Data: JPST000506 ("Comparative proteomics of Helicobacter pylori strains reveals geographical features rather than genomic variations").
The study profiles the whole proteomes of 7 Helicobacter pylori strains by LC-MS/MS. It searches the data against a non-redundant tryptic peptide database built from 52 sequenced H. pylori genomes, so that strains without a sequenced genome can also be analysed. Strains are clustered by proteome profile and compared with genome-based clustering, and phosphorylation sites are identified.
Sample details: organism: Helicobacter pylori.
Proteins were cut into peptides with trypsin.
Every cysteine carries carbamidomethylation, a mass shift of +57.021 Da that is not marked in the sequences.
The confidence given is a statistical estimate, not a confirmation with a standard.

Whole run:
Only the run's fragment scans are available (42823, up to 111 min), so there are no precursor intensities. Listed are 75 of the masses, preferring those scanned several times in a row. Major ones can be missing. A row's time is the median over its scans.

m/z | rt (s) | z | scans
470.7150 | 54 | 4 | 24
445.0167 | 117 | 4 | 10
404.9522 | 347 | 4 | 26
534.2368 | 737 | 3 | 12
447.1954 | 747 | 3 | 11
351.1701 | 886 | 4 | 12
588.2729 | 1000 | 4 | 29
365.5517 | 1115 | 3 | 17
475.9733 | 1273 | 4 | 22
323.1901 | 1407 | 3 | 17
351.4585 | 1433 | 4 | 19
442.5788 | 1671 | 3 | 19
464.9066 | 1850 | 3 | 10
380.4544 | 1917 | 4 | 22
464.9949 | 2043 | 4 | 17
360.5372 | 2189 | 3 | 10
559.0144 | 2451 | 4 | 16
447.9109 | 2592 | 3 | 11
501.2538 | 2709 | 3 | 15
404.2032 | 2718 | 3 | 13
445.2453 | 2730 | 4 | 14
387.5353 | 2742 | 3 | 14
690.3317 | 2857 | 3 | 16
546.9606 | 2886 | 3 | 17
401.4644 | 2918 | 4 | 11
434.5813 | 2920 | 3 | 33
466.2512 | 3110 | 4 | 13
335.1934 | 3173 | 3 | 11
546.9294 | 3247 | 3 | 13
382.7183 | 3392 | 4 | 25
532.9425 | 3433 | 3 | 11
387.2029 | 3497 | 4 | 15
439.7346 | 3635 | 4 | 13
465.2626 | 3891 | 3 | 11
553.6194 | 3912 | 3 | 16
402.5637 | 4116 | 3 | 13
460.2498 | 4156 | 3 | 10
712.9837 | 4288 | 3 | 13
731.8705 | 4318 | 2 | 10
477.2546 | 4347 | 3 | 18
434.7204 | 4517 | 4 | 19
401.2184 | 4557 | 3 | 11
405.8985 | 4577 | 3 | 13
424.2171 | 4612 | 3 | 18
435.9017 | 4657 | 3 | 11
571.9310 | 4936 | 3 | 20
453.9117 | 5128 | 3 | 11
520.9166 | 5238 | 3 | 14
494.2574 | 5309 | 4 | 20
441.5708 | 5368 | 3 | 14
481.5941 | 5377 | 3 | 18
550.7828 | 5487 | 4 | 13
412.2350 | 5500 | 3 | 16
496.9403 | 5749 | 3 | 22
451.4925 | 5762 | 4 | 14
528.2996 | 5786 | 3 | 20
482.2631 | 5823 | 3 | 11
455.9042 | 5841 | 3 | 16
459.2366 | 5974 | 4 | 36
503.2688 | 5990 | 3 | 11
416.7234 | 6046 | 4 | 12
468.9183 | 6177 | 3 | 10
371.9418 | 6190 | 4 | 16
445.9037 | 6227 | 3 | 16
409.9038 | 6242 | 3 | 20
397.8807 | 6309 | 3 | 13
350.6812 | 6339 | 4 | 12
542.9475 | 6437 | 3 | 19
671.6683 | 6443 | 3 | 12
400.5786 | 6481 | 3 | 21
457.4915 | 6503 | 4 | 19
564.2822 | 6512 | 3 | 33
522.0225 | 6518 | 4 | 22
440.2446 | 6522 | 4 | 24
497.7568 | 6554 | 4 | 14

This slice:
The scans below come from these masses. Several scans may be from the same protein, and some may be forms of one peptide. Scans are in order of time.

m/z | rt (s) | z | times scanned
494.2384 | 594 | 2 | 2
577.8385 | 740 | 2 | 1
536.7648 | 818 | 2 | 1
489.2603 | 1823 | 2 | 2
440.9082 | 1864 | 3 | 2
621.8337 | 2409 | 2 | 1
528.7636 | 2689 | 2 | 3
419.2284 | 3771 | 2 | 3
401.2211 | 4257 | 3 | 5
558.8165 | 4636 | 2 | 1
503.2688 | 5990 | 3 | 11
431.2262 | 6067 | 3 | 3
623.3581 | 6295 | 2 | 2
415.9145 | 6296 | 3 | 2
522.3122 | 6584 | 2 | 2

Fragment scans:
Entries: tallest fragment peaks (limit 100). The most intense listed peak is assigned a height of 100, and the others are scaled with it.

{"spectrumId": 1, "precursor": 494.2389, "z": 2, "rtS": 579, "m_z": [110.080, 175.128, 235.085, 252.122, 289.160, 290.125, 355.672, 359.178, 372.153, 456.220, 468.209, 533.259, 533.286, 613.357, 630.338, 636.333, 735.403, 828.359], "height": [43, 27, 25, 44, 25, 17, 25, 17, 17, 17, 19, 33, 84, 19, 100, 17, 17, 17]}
Likeliest peptide: ENNPPFNR
Conf.: 90%
Protein: Translation initiation factor IF-3 (infC, P55973)
Matched peaks:
m/z 289.160: y2
m/z 533.286: y4
m/z 630.338: y5

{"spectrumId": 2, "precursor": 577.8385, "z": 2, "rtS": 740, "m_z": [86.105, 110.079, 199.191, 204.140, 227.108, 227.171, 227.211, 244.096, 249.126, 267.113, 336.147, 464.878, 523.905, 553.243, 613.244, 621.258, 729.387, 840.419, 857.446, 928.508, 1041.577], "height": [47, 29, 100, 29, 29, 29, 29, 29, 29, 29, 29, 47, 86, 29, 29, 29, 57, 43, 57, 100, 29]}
Likeliest peptide: IIAQNQQIAR
Conf.: 90%
Protein: Bifunctional protein HldE (hldE, O25529)
Matched peaks:
m/z 729.387: y6
m/z 840.419: y7-NH3
m/z 857.446: y7
m/z 928.508: y8
m/z 1041.577: y9

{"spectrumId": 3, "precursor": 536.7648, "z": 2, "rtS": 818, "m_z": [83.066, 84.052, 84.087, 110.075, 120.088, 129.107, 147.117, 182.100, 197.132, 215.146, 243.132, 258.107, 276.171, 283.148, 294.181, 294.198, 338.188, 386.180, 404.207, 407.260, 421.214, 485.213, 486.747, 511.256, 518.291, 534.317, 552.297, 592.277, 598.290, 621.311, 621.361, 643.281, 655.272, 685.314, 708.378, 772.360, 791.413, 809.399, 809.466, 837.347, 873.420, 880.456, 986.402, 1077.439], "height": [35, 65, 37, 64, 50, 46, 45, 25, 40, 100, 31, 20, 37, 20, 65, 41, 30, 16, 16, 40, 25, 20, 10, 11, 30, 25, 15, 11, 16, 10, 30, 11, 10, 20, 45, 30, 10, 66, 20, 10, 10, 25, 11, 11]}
Likeliest peptide: QATSSLM(ox)YR
Conf.: 90%
Protein: Polyribonucleotide nucleotidyltransferase (pnp, A0ABD6QX23)
Matched peaks:
m/z 338.188: y2
m/z 421.214: y3-CH4SO
m/z 485.213: y3
m/z 598.290: y4
m/z 772.360: y6
m/z 873.420: y7

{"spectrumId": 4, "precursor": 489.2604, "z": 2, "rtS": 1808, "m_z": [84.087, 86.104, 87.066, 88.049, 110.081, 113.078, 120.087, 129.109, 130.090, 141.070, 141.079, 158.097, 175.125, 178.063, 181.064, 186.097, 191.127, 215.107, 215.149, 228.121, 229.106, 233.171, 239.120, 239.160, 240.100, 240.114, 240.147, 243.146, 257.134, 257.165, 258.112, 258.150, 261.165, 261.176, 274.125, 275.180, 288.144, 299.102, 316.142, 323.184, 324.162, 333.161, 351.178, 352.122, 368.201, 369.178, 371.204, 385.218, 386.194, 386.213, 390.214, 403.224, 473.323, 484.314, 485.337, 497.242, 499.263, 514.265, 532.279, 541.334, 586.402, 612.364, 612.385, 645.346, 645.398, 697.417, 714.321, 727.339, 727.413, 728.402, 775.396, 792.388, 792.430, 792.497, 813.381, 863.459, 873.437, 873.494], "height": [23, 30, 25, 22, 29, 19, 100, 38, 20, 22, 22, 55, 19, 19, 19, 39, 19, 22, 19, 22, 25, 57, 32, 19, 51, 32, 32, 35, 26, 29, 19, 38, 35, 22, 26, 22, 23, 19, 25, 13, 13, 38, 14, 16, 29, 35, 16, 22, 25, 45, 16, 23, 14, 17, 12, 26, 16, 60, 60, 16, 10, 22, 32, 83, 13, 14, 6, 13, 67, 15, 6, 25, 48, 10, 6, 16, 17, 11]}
Likeliest peptide: NAFLEQQK
Conf.: 98%
Protein: DUF2130 domain-containing protein (HG562_05560, A0AAE7TRG5)
Matched peaks:
m/z 257.165: y2-H2O
m/z 258.150: y2-NH3
m/z 323.184: y5++
m/z 333.161: b3
m/z 386.213: y3-NH3
m/z 403.224: y3
m/z 514.265: y4-H2O
m/z 532.279: y4
m/z 645.346: y5
m/z 775.396: y6-NH3
m/z 792.430: y6
m/z 813.381: b7-H2O
m/z 863.459: y7

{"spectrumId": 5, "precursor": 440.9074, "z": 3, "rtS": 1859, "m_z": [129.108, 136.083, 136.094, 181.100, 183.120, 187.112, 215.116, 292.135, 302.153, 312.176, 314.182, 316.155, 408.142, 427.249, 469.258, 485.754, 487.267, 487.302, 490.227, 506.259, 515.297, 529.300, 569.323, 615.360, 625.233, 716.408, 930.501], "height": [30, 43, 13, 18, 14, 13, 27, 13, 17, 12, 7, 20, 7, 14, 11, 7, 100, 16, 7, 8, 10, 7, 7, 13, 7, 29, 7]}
Likeliest peptide: YQVDVTKPAGSR
Conf.: 90%
Protein: Bifunctional metallophosphatase/5'-nucleotidase (HK440_01450, A0AAE7ARC7)
Matched peaks:
m/z 292.135: b2
m/z 302.153: y3-NH3
m/z 316.155: internal DVT
m/z 469.258: y5-H2O
m/z 487.267: y5
m/z 515.297: y10++
m/z 615.360: y6
m/z 716.408: y7
m/z 930.501: y9

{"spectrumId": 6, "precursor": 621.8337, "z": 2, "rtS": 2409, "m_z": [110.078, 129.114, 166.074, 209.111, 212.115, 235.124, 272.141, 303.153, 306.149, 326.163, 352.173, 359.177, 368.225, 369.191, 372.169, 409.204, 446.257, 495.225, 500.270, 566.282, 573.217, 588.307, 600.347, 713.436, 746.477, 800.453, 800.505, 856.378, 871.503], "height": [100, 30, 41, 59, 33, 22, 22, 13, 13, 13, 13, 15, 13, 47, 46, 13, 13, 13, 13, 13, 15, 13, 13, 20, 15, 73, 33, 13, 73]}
Likeliest peptide: YAHASLITPNR
Conf.: 90%
Protein: a variant or close relative of Bifunctional protein HldE (hldE, O25529)
Matched peaks:
m/z 129.114: immonium R
m/z 369.191: y3-NH3
m/z 372.169: b3
m/z 600.347: y5
m/z 713.436: y6
m/z 800.453: y7
m/z 871.503: y8

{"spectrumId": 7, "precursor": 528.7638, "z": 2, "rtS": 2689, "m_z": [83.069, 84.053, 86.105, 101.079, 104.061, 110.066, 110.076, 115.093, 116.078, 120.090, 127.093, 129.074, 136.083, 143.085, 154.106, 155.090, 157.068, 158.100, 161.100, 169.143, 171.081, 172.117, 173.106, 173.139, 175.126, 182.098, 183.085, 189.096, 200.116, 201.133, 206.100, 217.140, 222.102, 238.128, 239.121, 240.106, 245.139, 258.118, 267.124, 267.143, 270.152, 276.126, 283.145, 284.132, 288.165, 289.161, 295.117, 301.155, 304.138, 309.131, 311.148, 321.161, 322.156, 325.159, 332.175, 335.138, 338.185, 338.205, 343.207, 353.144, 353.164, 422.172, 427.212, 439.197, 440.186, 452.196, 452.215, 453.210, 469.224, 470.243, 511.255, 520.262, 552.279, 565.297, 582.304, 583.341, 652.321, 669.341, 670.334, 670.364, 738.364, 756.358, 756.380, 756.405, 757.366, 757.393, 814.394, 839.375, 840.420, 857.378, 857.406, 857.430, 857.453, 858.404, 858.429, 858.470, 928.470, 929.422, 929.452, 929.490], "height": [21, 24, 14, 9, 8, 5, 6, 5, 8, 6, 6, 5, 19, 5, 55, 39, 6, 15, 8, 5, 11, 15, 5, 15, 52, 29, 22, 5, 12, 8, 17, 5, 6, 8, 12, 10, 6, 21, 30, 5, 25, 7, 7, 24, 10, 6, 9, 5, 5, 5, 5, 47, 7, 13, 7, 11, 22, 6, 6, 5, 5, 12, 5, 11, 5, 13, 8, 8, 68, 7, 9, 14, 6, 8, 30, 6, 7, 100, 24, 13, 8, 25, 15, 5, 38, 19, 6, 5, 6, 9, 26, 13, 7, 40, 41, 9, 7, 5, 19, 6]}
Likeliest peptide: QATSSLMYR
Conf.: 99%
Protein: Polyribonucleotide nucleotidyltransferase (pnp, A0ABD6QX23)
Matched peaks:
m/z 182.098: b2-H2O
m/z 283.145: b3-H2O
m/z 284.132: b3-NH3
m/z 301.155: b3
m/z 321.161: y2-NH3
m/z 338.185: y2
m/z 452.196: y3-NH3
m/z 469.224: y3
m/z 520.262: parent-NH3++
m/z 565.297: y4-NH3
m/z 582.304: y4
m/z 652.321: y5-NH3
m/z 669.341: y5
m/z 738.364: y6-H2O
m/z 756.380: y6
m/z 857.430: y7
m/z 928.470: y8

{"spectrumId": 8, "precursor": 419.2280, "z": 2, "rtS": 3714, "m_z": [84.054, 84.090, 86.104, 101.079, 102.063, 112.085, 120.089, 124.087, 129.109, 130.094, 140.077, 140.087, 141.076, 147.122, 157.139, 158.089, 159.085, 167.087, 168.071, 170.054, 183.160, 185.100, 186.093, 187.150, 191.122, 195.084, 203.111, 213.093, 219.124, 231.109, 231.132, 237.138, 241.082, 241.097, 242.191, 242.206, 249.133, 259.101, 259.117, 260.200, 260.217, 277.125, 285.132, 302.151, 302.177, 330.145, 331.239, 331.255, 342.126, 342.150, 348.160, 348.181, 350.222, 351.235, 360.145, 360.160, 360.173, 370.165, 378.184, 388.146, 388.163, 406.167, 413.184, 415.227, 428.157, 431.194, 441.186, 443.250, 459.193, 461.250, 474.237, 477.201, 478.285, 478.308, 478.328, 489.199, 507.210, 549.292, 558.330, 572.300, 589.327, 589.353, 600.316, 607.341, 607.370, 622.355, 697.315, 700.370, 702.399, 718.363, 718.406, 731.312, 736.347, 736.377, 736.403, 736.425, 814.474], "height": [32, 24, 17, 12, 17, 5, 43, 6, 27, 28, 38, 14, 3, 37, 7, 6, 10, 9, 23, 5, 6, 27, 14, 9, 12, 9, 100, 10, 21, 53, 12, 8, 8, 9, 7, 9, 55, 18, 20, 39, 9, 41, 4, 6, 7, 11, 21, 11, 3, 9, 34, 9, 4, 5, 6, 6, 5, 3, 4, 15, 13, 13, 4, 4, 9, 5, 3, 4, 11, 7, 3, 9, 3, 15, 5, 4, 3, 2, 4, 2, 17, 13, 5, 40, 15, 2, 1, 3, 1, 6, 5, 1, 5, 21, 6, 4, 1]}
Likeliest peptide: TEEFALK
Conf.: 90%
Protein: Polyribonucleotide nucleotidyltransferase (pnp, A0ABD6QX23)
Matched peaks:
m/z 213.093: b2-H2O
m/z 242.191: y2-H2O
m/z 260.200: y2
m/z 331.239: y3
m/z 342.126: b3-H2O
m/z 360.145: b3
m/z 478.308: y4
m/z 489.199: b4-H2O
m/z 507.210: b4
m/z 589.327: y5-H2O
m/z 607.341: y5
m/z 736.377: y6

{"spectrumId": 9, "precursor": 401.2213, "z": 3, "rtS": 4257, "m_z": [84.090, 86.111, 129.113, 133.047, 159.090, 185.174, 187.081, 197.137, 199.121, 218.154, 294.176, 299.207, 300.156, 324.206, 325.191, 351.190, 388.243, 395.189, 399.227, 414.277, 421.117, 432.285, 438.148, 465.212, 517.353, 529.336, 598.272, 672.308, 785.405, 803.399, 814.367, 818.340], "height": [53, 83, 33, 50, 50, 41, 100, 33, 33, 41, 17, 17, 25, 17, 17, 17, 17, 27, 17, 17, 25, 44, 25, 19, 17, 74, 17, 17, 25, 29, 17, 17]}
Likeliest peptide: GELVNCPTIAK
Conf.: 90%
Protein: Bifunctional protein HldE (hldE, O25529)
Matched peaks:
m/z 300.156: b3
m/z 399.227: b4
m/z 414.277: y4-H2O
m/z 432.285: y4
m/z 529.336: y5
m/z 785.405: y7-H2O
m/z 803.399: y7

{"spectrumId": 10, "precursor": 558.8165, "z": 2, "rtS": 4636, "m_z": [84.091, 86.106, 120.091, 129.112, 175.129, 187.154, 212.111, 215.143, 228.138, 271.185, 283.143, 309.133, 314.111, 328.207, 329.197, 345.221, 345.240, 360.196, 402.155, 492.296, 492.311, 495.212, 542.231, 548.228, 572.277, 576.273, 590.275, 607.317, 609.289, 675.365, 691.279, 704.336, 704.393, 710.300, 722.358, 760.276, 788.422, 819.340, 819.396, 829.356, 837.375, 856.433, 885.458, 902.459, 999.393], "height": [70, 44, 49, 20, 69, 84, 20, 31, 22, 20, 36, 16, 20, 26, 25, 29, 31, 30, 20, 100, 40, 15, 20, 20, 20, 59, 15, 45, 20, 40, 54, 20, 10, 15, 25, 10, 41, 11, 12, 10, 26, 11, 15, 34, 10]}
Likeliest peptide: TLNLVTDANR
Conf.: 90%
Protein: Bifunctional metallophosphatase/5'-nucleotidase (HK440_01450, A0AAE7ARC7)
Matched peaks:
m/z 129.112: immonium R
m/z 215.143: b2
m/z 360.196: y3
m/z 576.273: y5
m/z 788.422: y7
m/z 885.458: y8-NH3
m/z 902.459: y8

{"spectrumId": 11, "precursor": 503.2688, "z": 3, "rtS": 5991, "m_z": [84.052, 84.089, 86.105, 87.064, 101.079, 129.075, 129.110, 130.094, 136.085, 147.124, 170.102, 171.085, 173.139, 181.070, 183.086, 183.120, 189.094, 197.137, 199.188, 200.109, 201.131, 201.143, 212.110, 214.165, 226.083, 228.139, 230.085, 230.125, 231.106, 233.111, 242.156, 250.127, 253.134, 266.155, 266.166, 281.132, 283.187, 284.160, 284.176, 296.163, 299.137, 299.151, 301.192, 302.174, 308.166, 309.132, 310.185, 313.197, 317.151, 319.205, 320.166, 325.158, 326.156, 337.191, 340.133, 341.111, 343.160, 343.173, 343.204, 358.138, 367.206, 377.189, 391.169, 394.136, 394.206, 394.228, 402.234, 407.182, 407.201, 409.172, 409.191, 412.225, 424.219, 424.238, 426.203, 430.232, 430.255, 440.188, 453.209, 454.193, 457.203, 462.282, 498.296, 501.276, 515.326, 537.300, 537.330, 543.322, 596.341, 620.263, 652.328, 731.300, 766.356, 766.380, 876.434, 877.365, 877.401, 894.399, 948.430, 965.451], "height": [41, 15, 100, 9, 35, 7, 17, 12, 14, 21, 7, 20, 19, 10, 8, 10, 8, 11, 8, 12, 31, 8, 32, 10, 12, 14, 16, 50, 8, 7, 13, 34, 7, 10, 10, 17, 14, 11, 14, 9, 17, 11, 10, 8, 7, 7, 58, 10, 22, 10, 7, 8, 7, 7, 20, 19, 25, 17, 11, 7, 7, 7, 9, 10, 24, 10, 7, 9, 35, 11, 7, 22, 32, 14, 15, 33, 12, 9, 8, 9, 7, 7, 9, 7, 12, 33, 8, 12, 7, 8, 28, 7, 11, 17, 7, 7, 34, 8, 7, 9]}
Likeliest peptide: LSTQIAQNDINYK
Conf.: 99%
Protein: Translation initiation factor IF-3 (infC, P55973)
Matched peaks:
m/z 284.160: b3-H2O
m/z 302.174: b3
m/z 402.234: a4
m/z 412.225: b4-H2O
m/z 424.219: y3
m/z 430.232: b4
m/z 537.300: y4
m/z 543.322: b5
m/z 596.341: b6-H2O
m/z 652.328: y5
m/z 766.380: y6
m/z 876.434: y7-H2O
m/z 877.401: y7-NH3
m/z 948.430: y8-NH3
m/z 965.451: y8

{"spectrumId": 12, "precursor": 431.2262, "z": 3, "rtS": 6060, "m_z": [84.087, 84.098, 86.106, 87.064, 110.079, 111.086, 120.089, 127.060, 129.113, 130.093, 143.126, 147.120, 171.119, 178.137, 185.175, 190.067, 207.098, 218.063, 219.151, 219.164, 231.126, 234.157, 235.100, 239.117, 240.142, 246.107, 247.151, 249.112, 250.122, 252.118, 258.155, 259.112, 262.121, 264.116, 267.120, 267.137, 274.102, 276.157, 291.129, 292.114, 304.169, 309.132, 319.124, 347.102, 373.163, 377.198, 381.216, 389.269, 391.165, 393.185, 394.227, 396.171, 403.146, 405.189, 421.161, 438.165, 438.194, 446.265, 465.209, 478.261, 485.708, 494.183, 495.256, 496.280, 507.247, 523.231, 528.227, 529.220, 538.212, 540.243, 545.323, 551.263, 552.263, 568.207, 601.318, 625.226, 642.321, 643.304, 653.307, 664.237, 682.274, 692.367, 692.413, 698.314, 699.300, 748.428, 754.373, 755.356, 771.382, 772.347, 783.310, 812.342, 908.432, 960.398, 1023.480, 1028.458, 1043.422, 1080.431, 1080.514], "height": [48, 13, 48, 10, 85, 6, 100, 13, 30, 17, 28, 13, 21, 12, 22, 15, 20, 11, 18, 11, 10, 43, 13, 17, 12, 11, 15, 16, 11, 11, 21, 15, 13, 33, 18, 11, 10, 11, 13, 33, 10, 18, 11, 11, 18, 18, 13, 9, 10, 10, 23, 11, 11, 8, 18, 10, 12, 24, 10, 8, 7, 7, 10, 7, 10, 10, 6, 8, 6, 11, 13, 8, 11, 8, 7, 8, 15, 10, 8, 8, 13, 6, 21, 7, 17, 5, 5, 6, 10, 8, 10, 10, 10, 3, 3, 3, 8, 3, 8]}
Likeliest peptide: VLGNHEFNFSK
Conf.: 90%
Protein: Bifunctional metallophosphatase/5'-nucleotidase (HK440_01450, A0AAE7ARC7)
Matched peaks:
m/z 381.216: y3
m/z 495.256: y4
m/z 540.243: y9++
m/z 642.321: y5
m/z 771.382: y6
m/z 908.432: y7

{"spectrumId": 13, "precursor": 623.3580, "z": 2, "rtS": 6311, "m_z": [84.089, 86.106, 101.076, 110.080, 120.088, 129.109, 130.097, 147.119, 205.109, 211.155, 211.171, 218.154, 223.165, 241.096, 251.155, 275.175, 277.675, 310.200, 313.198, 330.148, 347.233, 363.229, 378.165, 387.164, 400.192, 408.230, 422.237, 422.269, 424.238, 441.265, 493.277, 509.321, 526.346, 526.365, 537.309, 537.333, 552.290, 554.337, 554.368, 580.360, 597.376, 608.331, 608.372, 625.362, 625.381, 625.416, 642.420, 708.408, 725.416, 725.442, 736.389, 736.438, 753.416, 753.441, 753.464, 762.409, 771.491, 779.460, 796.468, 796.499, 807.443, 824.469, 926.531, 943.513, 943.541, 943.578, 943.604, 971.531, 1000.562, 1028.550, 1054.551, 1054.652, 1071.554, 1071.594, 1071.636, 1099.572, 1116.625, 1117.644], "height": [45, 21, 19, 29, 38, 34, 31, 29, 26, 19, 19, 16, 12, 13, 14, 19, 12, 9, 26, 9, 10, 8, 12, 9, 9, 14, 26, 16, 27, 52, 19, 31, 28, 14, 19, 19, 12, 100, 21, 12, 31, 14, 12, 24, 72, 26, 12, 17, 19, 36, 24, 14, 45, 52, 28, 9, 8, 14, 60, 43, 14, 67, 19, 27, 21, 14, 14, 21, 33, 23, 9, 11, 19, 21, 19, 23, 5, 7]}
Likeliest peptide: RVANLAQAFGAK
Conf.: 99%
Protein: a variant or close relative of D-2-hydroxyacid dehydrogenase (HGK51_00455, A0ABD7CAA1)
Matched peaks:
m/z 275.175: y3
m/z 313.198: b6++
m/z 422.237: y4
m/z 424.238: b4-NH3
m/z 441.265: b4
m/z 493.277: y5
m/z 526.346: a5
m/z 537.309: b5-NH3
m/z 554.337: b5
m/z 625.381: b6
m/z 725.442: a7
m/z 753.441: b7
m/z 807.443: b8-NH3
m/z 824.469: b8
m/z 971.531: b9
m/z 1028.550: b10

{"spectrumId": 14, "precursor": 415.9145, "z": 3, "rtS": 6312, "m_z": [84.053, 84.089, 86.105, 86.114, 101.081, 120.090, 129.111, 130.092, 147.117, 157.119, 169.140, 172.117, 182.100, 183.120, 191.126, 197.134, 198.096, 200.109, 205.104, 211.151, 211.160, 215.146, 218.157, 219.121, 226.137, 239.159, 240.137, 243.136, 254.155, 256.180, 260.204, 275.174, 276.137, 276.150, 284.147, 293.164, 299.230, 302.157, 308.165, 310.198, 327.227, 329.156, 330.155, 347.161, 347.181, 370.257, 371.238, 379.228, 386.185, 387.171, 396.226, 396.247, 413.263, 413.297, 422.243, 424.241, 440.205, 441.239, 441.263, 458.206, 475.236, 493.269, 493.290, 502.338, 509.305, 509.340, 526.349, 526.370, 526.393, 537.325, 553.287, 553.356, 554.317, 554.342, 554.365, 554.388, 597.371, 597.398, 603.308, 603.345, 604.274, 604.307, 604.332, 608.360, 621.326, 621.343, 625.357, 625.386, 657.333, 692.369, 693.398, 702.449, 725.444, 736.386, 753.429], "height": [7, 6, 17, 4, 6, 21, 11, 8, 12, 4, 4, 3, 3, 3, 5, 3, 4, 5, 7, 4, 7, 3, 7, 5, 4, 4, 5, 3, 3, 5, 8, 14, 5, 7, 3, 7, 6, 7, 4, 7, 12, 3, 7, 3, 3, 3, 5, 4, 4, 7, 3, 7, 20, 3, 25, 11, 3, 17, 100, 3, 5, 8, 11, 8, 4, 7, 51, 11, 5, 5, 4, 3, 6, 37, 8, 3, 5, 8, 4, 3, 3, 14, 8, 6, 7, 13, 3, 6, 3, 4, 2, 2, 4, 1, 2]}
The same neutral mass as scan 13, at another charge and at about the same time. Shared peaks include scan 13's b4, b5, b6, b7, y3, y4 and y5.
Likeliest peptide: RVANLAQAFGAK
Conf.: 99%
Protein: a variant or close relative of D-2-hydroxyacid dehydrogenase (HGK51_00455, A0ABD7CAA1)
Matched peaks:
m/z 129.111: a1
m/z 147.117: y1
m/z 256.180: b2
m/z 275.174: y3
m/z 276.137: internal AFG
m/z 413.263: a4
m/z 422.243: y4
m/z 424.241: b4-NH3
m/z 441.263: b4
m/z 493.290: y5
m/z 526.349: a5
m/z 537.325: b5-NH3
m/z 554.342: b5
m/z 604.307: y6-NH3
m/z 608.360: b6-NH3
m/z 621.343: y6
m/z 625.386: b6
m/z 692.369: y7
m/z 725.444: a7
m/z 753.429: b7

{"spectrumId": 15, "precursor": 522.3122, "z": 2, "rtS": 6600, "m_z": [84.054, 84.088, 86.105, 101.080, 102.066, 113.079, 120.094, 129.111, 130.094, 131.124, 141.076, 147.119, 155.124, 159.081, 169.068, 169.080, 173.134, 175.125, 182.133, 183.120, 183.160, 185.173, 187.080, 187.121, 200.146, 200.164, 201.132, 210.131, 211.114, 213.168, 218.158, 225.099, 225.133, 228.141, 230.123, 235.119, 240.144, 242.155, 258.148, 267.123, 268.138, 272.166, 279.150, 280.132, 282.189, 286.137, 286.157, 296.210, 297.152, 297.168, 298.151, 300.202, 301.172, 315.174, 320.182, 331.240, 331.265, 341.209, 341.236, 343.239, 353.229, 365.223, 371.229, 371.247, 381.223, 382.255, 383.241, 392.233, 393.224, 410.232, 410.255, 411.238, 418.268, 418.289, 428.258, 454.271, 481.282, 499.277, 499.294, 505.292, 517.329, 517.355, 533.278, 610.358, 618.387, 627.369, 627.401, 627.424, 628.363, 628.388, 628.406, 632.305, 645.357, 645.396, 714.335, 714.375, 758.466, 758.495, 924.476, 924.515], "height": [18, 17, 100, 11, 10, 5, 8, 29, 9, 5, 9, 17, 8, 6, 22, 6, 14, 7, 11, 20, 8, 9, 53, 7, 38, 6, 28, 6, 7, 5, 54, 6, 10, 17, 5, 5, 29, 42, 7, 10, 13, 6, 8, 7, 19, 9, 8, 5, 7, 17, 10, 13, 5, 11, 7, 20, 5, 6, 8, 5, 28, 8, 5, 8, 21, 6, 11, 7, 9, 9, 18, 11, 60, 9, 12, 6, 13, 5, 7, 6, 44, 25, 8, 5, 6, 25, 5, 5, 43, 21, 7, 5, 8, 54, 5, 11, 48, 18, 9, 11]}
Likeliest peptide: EGVIQVSLAK
Conf.: 98%
Protein: DUF2130 domain-containing protein (HG562_05560, A0AAE7TRG5)
Matched peaks:
m/z 258.148: a3
m/z 286.137: b3
m/z 331.240: y3
m/z 371.229: y7-NH3++
m/z 418.268: y4
m/z 517.329: y5
m/z 628.363: y6-NH3
m/z 645.396: y6
m/z 758.466: y7

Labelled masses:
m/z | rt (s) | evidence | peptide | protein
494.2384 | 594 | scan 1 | ENNPPFNR | infC
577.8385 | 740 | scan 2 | IIAQNQQIAR | hldE
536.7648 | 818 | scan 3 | QATSSLM(ox)YR | pnp
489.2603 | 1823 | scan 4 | NAFLEQQK | DUF2130 domain-containing protein (A0AAE7TRG5)
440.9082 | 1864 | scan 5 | YQVDVTKPAGSR | Bifunctional metallophosphatase/5'-nucleotidase (A0AAE7ARC7)
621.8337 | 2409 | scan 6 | YAHASLITPNR | a variant or close relative of hldE
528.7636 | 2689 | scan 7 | QATSSLMYR | pnp
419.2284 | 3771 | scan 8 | TEEFALK | pnp
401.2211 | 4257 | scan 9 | GELVNCPTIAK | hldE
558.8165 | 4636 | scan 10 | TLNLVTDANR | Bifunctional metallophosphatase/5'-nucleotidase (A0AAE7ARC7)
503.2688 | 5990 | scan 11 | LSTQIAQNDINYK | infC
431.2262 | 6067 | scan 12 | VLGNHEFNFSK | Bifunctional metallophosphatase/5'-nucleotidase (A0AAE7ARC7)
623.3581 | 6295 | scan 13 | RVANLAQAFGAK | a variant or close relative of D-2-hydroxyacid dehydrogenase (A0ABD7CAA1)
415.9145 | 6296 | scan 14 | RVANLAQAFGAK | a variant or close relative of D-2-hydroxyacid dehydrogenase (A0ABD7CAA1)
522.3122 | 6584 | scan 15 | EGVIQVSLAK | DUF2130 domain-containing protein (A0AAE7TRG5)

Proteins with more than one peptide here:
- Scans 1 and 11: 2 peptides of Translation initiation factor IF-3 (infC, P55973). These scans cover residues 91-103 and 182-189 of its 203 residues.
- Scans 2, 6 and 9: 3 peptides of Bifunctional protein HldE (hldE, O25529) or of its close relatives.
- Scans 3, 7 and 8: 2 peptides of Polyribonucleotide nucleotidyltransferase (pnp, A0ABD6QX23). These scans cover residues 12-18 and 23-31 of its 688 residues.
- Scans 4 and 15: 2 peptides of DUF2130 domain-containing protein (HG562_05560, A0AAE7TRG5). These scans cover residues 105-112 and 327-336 of its 433 residues.
- Scans 5, 10 and 12: 3 peptides of Bifunctional metallophosphatase/5'-nucleotidase (HK440_01450, A0AAE7ARC7). These scans cover residues 106-116, 445-456 and 488-497 of its 581 residues.